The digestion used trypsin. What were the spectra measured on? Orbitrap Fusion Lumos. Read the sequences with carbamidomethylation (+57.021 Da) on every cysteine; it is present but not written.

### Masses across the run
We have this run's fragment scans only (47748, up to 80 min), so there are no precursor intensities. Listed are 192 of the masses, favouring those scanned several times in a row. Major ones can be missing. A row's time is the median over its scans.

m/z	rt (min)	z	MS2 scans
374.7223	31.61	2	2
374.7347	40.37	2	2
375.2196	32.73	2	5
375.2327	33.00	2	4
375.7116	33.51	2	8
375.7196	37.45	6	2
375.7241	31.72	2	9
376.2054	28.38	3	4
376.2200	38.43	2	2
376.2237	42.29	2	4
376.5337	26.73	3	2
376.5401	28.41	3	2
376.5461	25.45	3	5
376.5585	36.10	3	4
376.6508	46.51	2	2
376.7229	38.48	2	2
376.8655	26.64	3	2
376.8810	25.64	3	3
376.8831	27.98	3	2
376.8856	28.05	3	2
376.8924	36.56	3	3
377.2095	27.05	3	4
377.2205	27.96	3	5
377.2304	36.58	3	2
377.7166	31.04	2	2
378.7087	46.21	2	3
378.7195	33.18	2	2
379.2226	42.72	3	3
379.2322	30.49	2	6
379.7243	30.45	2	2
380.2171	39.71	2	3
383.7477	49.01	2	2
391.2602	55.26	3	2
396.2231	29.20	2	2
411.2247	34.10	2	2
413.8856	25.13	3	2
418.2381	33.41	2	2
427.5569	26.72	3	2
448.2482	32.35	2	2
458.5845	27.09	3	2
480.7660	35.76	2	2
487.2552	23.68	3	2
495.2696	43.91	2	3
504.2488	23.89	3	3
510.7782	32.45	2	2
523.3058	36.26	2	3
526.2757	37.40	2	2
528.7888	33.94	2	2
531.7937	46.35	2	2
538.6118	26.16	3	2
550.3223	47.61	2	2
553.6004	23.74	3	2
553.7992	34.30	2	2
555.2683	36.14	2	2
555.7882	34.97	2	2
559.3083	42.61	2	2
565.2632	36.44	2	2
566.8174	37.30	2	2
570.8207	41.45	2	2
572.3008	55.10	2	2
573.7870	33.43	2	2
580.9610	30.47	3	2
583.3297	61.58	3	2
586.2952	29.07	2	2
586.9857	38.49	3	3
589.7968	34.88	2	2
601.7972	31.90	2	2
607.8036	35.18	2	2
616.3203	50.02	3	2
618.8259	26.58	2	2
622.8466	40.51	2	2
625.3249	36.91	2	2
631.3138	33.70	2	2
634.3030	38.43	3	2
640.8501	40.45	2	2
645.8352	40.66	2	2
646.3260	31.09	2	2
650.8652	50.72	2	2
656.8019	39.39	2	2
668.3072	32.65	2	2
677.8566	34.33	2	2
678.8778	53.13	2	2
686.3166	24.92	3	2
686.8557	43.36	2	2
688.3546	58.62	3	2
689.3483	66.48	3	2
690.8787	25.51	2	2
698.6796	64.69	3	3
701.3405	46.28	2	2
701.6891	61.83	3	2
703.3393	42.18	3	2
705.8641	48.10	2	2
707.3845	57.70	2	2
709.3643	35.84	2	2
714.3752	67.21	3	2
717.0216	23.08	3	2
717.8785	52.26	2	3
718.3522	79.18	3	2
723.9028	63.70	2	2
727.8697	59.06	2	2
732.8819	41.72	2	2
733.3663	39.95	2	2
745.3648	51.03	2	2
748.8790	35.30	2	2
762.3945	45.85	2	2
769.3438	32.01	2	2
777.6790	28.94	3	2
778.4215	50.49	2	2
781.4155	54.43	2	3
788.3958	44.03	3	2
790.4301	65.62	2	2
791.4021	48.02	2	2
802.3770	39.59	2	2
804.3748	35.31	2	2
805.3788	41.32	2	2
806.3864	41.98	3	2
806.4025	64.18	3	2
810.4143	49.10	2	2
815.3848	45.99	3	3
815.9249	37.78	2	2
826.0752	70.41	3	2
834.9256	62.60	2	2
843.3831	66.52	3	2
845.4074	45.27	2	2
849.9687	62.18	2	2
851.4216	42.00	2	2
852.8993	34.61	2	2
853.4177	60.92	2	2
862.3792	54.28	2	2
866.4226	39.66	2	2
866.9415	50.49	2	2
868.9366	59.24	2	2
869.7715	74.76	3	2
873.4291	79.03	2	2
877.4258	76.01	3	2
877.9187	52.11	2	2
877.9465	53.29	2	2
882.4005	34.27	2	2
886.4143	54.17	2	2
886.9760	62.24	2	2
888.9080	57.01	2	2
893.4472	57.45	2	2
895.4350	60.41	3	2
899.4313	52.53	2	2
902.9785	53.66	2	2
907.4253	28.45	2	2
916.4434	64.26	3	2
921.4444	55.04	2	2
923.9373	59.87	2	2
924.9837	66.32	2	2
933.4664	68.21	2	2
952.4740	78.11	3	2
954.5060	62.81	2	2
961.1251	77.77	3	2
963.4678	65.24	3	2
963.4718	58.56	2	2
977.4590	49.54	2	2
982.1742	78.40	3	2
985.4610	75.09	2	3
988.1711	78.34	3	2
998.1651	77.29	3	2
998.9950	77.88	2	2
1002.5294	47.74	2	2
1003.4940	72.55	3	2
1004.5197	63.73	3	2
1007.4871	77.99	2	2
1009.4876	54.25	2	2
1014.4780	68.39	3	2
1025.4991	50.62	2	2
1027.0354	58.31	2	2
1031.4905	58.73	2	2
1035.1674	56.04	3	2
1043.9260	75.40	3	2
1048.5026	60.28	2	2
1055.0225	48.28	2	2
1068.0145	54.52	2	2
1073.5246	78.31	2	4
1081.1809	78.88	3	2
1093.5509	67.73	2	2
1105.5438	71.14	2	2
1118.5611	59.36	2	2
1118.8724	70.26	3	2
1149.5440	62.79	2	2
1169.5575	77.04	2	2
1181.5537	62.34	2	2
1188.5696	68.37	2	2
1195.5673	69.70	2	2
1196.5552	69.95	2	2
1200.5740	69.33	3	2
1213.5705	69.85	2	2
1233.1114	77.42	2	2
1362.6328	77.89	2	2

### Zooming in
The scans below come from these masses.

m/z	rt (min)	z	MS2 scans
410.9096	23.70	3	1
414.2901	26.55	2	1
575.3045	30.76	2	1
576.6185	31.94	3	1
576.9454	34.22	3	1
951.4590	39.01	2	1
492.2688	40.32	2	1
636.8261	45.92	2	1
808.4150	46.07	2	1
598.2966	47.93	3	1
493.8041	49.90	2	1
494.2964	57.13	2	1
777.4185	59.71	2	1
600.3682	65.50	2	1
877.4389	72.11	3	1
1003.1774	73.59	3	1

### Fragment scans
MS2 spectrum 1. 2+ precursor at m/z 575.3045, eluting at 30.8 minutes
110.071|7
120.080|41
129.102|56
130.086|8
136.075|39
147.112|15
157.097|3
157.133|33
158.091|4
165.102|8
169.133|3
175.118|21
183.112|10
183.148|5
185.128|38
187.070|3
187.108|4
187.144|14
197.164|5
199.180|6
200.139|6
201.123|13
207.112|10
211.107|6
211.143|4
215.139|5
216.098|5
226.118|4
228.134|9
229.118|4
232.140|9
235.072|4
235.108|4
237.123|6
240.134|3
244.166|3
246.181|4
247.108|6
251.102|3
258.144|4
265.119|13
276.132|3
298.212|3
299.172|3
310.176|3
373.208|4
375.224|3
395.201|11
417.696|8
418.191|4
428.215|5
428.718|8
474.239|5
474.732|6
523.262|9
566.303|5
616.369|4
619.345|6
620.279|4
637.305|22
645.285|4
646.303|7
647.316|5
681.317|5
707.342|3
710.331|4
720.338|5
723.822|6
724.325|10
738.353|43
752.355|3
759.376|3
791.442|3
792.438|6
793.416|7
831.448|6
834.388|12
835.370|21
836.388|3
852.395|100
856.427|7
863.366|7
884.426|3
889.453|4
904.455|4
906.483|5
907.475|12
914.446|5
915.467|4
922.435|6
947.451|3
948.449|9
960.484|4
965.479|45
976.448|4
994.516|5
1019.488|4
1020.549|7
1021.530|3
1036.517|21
Annotated peaks:
y1 175.118
y2 232.140
y3 395.201
y4 523.262
y5 637.305
y6 738.353
y7 852.395
y8 965.479
y9 1036.517
b2 185.128
b3 298.212
y1-NH3 158.091
y5-NH3 620.279
y6-H2O 720.338
y7-H2O 834.388
y7-NH3 835.370
y7-H2O++ 417.696
y7-NH3++ 418.191
y8-NH3 948.449
y8-H2O++ 474.239
y8-NH3++ 474.732
y9-NH3 1019.488
a2 157.133
precursor-H2O++ 566.303
int. IN-CO 200.139
int. NT 216.098
int. IN 228.134
int. AIN 299.172
immonium Y 136.075
What it could be:
#1 LAINTNQYGR (prob. 0.99)

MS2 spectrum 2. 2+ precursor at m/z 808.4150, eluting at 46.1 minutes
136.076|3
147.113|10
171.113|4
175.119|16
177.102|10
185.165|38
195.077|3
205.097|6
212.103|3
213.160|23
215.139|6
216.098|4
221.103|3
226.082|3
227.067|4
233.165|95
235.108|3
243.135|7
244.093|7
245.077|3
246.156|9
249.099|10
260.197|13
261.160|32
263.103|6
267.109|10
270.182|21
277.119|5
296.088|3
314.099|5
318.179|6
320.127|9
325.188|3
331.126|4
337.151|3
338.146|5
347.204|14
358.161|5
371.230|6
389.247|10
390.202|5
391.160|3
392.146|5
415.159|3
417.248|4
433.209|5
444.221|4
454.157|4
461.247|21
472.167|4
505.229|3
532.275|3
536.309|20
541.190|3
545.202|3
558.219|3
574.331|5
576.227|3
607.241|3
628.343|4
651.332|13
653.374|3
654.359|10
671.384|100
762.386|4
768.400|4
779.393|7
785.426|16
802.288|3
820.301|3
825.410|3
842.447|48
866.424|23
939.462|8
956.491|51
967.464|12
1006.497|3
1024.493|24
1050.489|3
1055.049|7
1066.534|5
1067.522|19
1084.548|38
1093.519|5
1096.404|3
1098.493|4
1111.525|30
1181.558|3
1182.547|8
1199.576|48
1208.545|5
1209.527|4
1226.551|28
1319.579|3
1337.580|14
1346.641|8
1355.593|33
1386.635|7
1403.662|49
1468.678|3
Annotated peaks: -
What it could be: unassigned

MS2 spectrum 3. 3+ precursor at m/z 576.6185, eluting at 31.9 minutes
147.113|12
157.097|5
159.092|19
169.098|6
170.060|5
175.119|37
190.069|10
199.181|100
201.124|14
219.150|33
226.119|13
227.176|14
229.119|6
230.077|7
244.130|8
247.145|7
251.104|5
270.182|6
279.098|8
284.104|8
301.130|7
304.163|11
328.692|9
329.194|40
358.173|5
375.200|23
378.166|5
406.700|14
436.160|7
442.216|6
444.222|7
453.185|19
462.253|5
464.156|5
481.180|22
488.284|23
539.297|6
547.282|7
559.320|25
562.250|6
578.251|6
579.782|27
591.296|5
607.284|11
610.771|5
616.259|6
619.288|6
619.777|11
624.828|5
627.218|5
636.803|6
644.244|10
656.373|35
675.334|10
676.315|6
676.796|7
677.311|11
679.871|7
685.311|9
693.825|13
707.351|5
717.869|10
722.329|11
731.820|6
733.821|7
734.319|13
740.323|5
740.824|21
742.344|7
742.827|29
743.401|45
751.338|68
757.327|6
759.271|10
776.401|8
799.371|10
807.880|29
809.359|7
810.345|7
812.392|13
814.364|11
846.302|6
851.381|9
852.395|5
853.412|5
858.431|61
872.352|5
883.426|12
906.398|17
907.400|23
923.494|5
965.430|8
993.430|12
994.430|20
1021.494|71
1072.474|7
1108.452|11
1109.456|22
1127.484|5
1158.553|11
Annotated peaks:
y1 175.119
y2 304.163
y3 375.200
y4 488.284
y5 559.320
y6 656.373
y6++ 328.692
y7 743.401
y8 858.431
y9 1021.494
y10 1158.553
y10++ 579.782
y11++ 636.803
y12++ 693.825
y13++ 751.338
y14++ 807.880
b2 227.176
b6 707.351
b9 1072.474
y3-NH3 358.173
y12-NH3++ 685.311
y13-NH3++ 742.827
y14-NH3++ 799.371
b7-H2O 852.395
a2 199.181
int. PA 169.098
int. ID-CO 201.124
int. ID 229.119
int. DN 230.077
int. YD-CO 251.104
int. YD 279.098
int. HY 301.130
int. DNNH 481.180
What it could be:
#1 LIDNNHYDSPAIAER (prob. 0.99)

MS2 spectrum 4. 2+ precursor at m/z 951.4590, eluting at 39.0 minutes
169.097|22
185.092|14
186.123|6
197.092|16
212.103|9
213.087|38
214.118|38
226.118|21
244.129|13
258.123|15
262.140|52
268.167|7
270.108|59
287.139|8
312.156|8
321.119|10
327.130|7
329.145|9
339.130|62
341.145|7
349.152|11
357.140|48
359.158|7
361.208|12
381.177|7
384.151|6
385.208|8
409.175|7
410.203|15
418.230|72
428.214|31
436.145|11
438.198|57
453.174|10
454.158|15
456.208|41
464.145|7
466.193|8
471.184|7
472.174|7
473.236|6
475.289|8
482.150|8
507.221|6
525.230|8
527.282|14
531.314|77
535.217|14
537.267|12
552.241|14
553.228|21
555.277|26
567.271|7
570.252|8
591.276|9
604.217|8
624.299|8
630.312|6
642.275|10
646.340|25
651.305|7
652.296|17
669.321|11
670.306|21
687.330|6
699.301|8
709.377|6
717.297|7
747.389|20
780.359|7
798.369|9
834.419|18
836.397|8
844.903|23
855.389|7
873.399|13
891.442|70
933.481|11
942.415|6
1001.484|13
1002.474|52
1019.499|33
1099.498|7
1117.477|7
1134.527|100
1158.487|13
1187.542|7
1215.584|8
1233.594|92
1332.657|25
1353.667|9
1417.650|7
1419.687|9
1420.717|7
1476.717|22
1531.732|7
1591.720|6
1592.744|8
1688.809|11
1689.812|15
Annotated peaks:
y2 262.140
y3 361.208
y4 418.230
y5 531.314
y6 646.340
y7 747.389
y8 834.419
y9 891.442
y10 1019.499
y11 1134.527
y12 1233.594
y13 1332.657
y14 1419.687
y15 1476.717
y17 1688.809
y17++ 844.903
b2 214.118
b6 570.252
b7 669.321
y2-H2O 244.129
y10-H2O 1001.484
y10-NH3 1002.474
y12-H2O 1215.584
b2-NH3 197.092
b4-NH3 409.175
b5-NH3 466.193
b6-H2O 552.241
b6-NH3 553.228
b7-H2O 651.305
b7-NH3 652.296
a2 186.123
int. PD-CO 185.092
int. NP 212.103
int. PD 213.087
int. PDG 270.108
int. NPD 327.130
int. PDGS 357.140
int. DGSV 359.158
int. NPDG 384.151
int. N(deam)LGV 385.208
int. PDGSV 456.208
int. PDGSVV 555.277
y17 isotope 1689.812
What it could be:
#1 VNPDGSVVDQGSTN(deam)LGVN(deam)K (prob. 0.99)

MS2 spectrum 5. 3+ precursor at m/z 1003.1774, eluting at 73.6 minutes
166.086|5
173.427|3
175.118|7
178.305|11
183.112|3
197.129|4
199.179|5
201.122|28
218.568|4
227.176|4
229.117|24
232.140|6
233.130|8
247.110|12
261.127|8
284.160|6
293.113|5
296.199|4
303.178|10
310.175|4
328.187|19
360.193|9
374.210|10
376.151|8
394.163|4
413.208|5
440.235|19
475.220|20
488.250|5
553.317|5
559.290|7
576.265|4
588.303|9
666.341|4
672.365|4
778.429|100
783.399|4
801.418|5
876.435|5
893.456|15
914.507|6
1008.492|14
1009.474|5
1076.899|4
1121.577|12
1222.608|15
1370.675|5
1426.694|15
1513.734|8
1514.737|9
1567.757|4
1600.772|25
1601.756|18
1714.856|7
Annotated peaks: -
What it could be: unknown

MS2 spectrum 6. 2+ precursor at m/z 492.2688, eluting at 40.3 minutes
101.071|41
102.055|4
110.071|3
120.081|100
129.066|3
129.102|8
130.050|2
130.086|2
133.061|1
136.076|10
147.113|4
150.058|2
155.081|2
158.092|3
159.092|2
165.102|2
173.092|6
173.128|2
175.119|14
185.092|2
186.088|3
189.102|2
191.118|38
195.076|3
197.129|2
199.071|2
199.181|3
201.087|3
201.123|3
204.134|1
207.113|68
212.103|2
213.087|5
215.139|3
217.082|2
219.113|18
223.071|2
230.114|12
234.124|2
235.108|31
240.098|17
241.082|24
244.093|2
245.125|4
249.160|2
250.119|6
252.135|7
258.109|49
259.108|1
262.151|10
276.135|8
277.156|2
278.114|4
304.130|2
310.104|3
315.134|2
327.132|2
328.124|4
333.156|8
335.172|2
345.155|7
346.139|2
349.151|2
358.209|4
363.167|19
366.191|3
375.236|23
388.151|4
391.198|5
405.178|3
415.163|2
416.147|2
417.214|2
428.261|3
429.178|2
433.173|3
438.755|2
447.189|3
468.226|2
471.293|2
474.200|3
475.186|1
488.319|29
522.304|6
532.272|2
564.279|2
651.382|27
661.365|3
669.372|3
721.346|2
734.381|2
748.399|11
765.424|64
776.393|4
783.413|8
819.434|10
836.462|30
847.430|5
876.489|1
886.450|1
Annotated peaks:
y1 175.119
y2 262.151
y3 375.236
y4 488.319
y5 651.382
y6 765.424
y7 836.462
b2 219.113
b3 333.156
y1-NH3 158.092
y2-NH3 245.125
y3-NH3 358.209
y4-NH3 471.293
y6-NH3 748.399
y7-NH3 819.434
a2 191.118
int. LS-CO 173.128
int. AN 186.088
int. LS 201.123
int. YI-CO 249.160
int. NY-CO 250.119
int. YI 277.156
int. NY 278.114
int. ANY 349.151
int. NYI 391.198
immonium F 120.081
immonium Y 136.076
What it could be:
#1 FANYILSR (prob. 0.99)

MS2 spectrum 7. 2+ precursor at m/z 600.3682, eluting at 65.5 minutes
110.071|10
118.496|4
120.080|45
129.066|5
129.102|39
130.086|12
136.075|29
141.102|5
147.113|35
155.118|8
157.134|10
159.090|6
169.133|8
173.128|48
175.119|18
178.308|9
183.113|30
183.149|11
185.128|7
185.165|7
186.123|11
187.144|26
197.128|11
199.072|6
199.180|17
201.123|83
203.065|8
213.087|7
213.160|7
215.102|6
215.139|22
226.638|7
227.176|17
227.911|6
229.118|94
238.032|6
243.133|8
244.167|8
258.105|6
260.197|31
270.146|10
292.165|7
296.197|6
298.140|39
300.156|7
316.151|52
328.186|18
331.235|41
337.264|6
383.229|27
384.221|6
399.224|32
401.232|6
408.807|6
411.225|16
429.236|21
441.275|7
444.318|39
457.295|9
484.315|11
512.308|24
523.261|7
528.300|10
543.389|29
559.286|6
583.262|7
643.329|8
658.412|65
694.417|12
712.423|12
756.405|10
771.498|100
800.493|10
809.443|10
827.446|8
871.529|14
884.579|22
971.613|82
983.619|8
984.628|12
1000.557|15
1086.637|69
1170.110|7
Annotated peaks:
y1 147.113
y2 260.197
y3 331.235
y4 444.318
y5 543.389
y6 658.412
y7 771.498
y8 884.579
y9 971.613
y10 1086.637
b2 229.118
b3 316.151
b4 429.236
b7 756.405
y1-H2O 129.102
y1-NH3 130.086
b3-H2O 298.140
b4-H2O 411.225
a2 201.123
int. LA-CO 157.134
int. LA 185.128
int. VL-CO 185.165
int. LL-CO 199.180
int. N(deam)S 203.065
int. VL 213.160
int. DV 215.102
int. LL 227.176
int. LDV 328.186
int. DVLA 399.224
What it could be:
#1 IN(deam)SLLDVLAIK (prob. 0.99)

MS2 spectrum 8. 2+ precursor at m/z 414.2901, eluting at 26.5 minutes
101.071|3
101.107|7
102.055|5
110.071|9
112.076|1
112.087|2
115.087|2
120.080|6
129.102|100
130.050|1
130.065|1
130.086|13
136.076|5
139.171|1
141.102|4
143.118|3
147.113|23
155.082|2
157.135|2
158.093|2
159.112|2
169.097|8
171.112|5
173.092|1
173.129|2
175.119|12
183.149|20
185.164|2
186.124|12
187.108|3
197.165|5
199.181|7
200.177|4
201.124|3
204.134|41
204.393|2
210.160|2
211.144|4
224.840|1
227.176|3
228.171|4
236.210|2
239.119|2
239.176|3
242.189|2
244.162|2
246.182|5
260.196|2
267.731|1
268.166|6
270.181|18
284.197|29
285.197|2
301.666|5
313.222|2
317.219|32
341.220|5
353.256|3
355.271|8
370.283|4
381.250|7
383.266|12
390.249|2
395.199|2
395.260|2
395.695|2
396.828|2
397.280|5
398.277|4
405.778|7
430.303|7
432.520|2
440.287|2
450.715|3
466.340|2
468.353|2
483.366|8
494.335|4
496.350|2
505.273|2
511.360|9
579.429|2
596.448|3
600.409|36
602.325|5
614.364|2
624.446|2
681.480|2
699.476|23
Annotated peaks:
y1 147.113
y2 204.134
y3 317.219
y4 430.303
y6 600.409
y7 699.476
b2 228.171
b4 398.277
b5 511.360
b6 624.446
y1-H2O 129.102
y1-NH3 130.086
y2-H2O 186.124
y2-NH3 187.108
b2-H2O 210.160
b2-NH3 211.144
b3-NH3 268.166
b4-NH3 381.250
b5-NH3 494.335
a1 101.107
a2 200.177
a4 370.283
a5 483.366
a6 596.448
precursor-NH3++ 405.778
int. VGL 270.181
int. GLI 284.197
int. VGLI 383.266
int. GLII 397.280
What it could be:
#1 KVGLIIGK (prob. 0.99)

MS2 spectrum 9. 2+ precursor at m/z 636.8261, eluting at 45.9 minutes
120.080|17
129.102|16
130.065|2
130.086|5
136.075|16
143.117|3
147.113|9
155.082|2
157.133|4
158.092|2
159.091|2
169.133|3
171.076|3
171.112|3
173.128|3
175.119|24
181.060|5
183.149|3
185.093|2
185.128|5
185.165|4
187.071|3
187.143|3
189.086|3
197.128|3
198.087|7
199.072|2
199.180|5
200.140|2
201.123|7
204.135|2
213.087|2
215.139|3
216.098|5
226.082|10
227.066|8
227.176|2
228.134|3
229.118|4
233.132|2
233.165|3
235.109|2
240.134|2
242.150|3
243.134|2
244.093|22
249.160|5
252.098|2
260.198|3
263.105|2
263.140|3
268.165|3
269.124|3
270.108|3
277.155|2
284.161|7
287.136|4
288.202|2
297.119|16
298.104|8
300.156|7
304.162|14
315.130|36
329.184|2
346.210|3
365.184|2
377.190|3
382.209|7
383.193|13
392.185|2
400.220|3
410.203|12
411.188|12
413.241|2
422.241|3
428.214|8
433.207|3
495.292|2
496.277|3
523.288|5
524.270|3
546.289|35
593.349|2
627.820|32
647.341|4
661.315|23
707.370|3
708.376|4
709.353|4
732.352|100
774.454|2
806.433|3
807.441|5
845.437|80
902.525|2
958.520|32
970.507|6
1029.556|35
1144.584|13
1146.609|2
Annotated peaks:
y1 175.119
y2 304.162
y3 433.207
y4 546.289
y5 661.315
y6 732.352
y7 845.437
y8 958.520
y9 1029.556
y10 1144.584
b2 244.093
b3 315.130
b4 428.214
y1-NH3 158.092
b2-H2O 226.082
b2-NH3 227.066
b3-H2O 297.119
b3-NH3 298.104
b4-H2O 410.203
b4-NH3 411.188
b5-H2O 523.288
b5-NH3 524.270
b7-H2O 709.353
a2 216.098
a3 287.136
a4 400.220
precursor-H2O++ 627.820
int. AL-CO 157.133
int. AL 185.128
int. DA 187.071
int. LI-CO 199.180
int. DL-CO 201.123
int. LE-CO 215.139
int. LI 227.176
int. DL 229.118
int. LE 243.134
int. DAL 300.156
int. DALI 413.241
What it could be:
#1 QDALIADLEER (prob. 0.99)

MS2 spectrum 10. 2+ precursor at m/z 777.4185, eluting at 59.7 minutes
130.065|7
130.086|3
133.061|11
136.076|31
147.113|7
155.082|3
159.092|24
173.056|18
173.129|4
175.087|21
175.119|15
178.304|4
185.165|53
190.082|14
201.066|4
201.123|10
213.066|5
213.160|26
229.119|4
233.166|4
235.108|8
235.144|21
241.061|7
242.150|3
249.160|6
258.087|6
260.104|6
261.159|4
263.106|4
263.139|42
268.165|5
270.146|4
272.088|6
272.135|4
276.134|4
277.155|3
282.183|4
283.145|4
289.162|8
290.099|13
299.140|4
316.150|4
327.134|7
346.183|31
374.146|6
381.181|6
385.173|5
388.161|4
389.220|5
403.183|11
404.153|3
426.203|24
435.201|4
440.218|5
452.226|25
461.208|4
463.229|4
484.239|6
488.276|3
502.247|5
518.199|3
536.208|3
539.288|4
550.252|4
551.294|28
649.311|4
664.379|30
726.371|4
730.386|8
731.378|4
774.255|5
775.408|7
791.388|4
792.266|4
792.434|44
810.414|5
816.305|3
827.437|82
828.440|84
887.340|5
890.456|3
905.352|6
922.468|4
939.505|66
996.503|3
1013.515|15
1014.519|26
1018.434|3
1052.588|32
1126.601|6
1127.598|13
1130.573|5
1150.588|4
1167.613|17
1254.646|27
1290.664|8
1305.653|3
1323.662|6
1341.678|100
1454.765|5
Annotated peaks: -
What it could be: no reliable match

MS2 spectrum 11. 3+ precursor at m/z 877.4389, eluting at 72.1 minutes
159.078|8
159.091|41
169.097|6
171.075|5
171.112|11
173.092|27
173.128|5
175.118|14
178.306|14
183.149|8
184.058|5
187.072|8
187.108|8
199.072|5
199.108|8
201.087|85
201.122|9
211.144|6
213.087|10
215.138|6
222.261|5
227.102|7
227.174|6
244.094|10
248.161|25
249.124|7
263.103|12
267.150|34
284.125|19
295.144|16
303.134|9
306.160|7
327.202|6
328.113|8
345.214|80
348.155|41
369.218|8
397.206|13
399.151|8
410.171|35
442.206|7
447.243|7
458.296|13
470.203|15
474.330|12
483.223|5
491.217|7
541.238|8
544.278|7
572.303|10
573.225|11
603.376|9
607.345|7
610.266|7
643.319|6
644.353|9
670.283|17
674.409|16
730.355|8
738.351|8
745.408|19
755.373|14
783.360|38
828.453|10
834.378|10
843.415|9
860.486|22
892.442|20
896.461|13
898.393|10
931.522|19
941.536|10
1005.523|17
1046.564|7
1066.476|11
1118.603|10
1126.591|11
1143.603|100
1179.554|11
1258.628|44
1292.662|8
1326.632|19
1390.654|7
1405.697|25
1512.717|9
Annotated peaks:
y2 248.161
y3 345.214
y4 458.296
y6 644.353
y7 745.408
y8 892.442
y9 1005.523
y10 1118.603
b2 187.072
b3 244.094
b6 573.225
b8 783.360
b11 1066.476
b12 1179.554
b13 1326.632
b14 1512.717
y3-H2O 327.202
y8-CH4SO 828.453
y9-CH4SO 941.536
a2 159.078
int. PEG 284.125
int. LPEG 397.206
int. IFW 447.243
int. PEGIF 544.278
int. PLPEGI 607.345
int. PEGIFW 730.355
immonium W 159.091
What it could be:
#1 ADGGE(me)EPLPEGIFWLLM(ox)TGEIPTK (prob. 0.30)
#2 ADGGEE(me)PLPEGIFWLLM(ox)TGEIPTK (prob. 0.30)
#3 AD(me)GGEEPLPEGIFWLLM(ox)TGEIPTK (prob. 0.30)
#4 other (prob. 0.10)

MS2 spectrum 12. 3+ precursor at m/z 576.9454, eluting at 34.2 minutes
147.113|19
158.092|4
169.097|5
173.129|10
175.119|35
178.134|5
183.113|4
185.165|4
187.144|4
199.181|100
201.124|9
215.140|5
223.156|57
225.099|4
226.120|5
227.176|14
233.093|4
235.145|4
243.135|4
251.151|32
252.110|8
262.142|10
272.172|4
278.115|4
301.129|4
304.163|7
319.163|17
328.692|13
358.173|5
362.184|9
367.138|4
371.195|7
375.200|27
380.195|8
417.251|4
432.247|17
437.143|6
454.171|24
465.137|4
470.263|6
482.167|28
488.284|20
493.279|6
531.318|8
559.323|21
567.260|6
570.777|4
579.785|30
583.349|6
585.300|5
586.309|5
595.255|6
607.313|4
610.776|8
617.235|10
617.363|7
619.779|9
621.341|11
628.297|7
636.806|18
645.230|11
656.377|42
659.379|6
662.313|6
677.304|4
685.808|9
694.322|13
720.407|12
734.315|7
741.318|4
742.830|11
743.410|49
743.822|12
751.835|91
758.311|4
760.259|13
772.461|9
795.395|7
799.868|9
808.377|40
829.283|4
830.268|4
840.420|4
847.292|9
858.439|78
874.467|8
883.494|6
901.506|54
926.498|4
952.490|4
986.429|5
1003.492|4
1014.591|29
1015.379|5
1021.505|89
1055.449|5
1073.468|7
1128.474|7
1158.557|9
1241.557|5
Against scan 3, the neutral mass is about 0.98 Da heavier. The peaks in common include that scan's y6, y6++, y7, y8, y9, y10, y10++ and y11++. Shifted by that mass, divided by the ion's charge: that scan's b9 to 1073.468, y12++ to 694.322, y13++ to 751.835, y14++ to 808.377.
Annotated peaks:
y1 175.119
y2 304.163
y3 375.200
y4 488.284
y5 559.323
y6 656.377
y6++ 328.692
y7 743.410
y8 858.439
y9 1021.505
y10 1158.557
y10++ 579.785
y11++ 636.806
y12++ 694.322
y13++ 751.835
y14++ 808.377
b2 227.176
b8 986.429
b9 1073.468
b11 1241.557
y1-NH3 158.092
y3-NH3 358.173
y8-H2O 840.420
y9-H2O 1003.492
y10-H2O++ 570.777
y11-NH3++ 628.297
y12-NH3++ 685.808
y13-H2O++ 742.830
y14-NH3++ 799.868
b9-H2O 1055.449
a2 199.181
int. PA 169.097
int. NH 252.110
int. HY 301.129
int. N(deam)NH 367.138
int. DN(deam)NH 482.167
What it could be:
#1 LIDN(deam)NHYDSPAIAER (prob. 0.95)

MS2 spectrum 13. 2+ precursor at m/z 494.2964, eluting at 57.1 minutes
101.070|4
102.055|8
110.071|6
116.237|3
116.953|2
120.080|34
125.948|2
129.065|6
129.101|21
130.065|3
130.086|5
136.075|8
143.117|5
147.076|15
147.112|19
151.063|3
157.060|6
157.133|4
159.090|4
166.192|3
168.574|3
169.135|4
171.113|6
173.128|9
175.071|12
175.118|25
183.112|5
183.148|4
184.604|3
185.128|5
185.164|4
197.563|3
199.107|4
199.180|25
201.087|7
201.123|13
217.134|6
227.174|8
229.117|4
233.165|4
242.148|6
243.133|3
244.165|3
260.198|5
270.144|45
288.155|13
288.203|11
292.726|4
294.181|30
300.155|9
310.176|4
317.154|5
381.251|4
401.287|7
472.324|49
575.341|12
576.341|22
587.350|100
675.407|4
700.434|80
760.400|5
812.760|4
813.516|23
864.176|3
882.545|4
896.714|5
Annotated peaks:
y1 175.118
y2 288.203
y3 401.287
y4 472.324
y5 587.350
y5++ 294.181
y6 700.434
y7 813.516
b2 175.071
b3 288.155
y8-H2O 882.545
b2-H2O 157.060
b3-H2O 270.144
a2 147.076
int. AL-CO 157.133
int. SL-CO 173.128
int. SL-H2O 183.112
int. AL 185.128
int. LI-CO 199.180
int. SL 201.123
int. LI 227.174
int. IN(deam) 229.117
int. IN(deam)A 300.155
What it could be:
#1 SSLIN(deam)ALIR (prob. 0.50)
#2 SSLIN(deam)ALLR (prob. 0.50)

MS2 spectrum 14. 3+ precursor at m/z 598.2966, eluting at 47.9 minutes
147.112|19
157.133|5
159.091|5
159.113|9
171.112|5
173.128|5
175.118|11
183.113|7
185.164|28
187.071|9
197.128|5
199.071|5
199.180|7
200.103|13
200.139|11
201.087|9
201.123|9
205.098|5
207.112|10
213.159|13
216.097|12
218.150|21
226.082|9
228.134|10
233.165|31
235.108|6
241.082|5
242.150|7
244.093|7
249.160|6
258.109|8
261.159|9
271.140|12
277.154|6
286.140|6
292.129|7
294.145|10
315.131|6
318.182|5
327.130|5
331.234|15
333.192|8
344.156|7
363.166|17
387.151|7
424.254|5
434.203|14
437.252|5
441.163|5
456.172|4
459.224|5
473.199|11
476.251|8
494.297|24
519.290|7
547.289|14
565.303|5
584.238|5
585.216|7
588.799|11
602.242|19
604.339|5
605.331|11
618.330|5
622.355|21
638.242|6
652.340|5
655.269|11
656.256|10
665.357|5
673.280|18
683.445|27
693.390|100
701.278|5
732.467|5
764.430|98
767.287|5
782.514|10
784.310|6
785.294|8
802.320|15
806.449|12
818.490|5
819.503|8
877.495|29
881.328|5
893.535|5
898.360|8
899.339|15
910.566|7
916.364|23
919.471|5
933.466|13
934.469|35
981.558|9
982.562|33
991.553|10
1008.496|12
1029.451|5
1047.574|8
Annotated peaks: -
What it could be: no peptide assigned

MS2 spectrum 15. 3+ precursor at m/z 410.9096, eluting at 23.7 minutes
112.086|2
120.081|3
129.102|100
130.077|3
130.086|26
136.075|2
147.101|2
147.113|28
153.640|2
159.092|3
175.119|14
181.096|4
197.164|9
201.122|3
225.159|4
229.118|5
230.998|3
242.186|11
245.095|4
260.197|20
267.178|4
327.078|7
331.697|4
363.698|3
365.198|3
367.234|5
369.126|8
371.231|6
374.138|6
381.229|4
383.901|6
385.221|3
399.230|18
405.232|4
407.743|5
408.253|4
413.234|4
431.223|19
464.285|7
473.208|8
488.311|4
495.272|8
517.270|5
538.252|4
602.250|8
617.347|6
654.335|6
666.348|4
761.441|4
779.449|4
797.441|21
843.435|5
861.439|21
Annotated peaks:
y1 147.113
y2 260.197
y4 488.311
y5 617.347
y7 861.439
y7++ 431.223
y8++ 495.272
b2 242.186
y1-H2O 129.102
y1-NH3 130.086
y3-H2O 371.231
y7-CH4SO 797.441
y7-H2O 843.435
b2-NH3 225.159
b6-NH3++ 363.698
b7-NH3++ 413.234
precursor-NH3+++ 405.232
int. PM(ox)E 374.138
int. PM(ox)EV 473.208
int. PM(ox)EVE 602.250
What it could be:
#1 KLKPM(ox)EVELK (prob. 0.98)

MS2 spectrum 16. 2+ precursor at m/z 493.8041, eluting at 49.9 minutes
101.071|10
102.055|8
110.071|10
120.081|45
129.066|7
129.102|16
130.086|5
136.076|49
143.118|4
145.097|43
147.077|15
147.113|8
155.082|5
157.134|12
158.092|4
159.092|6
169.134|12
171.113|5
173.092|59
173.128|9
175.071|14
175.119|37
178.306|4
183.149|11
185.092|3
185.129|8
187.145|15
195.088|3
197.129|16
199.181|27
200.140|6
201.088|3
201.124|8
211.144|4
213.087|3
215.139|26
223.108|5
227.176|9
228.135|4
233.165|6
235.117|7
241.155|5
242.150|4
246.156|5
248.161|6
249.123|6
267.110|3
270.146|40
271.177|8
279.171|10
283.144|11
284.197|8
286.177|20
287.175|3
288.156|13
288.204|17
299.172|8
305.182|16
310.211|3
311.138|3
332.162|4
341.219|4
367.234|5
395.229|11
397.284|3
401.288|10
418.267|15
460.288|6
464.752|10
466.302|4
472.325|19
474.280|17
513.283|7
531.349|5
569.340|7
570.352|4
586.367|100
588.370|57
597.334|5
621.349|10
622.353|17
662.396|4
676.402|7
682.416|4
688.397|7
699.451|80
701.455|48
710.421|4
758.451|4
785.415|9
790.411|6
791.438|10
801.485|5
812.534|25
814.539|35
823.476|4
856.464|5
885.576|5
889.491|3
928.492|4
Annotated peaks:
y1 175.119
y2 288.204
y3 401.288
y4 472.325
y5 586.367
y6 699.451
y7 812.534
b2 175.071
b3 288.156
y1-NH3 158.092
y2-NH3 271.177
y5-NH3 569.340
b3-H2O 270.146
a2 147.077
int. INA 299.172
int. LIN 341.219
What it could be:
#1 SSLINALIR (prob. 0.50)
#2 SSLINALLR (prob. 0.50)

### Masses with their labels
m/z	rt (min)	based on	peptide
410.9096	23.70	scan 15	KLKPM(ox)EVELK
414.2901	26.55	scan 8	KVGLIIGK
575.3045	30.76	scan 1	LAINTNQYGR
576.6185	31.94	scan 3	LIDNNHYDSPAIAER
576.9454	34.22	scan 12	LIDN(deam)NHYDSPAIAER
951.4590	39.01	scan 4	VNPDGSVVDQGSTN(deam)LGVN(deam)K
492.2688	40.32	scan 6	FANYILSR
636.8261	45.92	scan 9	QDALIADLEER
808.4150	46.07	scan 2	unknown
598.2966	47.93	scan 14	unknown
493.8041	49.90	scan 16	SSLINALIR (I or L uncertain)
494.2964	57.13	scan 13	SSLIN(deam)ALIR (I or L uncertain)
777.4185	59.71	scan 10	unknown
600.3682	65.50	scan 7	IN(deam)SLLDVLAIK
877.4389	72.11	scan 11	ADGGE(me)EPLPEGIFWLLM(ox)TGEIPTK (site uncertain)
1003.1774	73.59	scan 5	unknown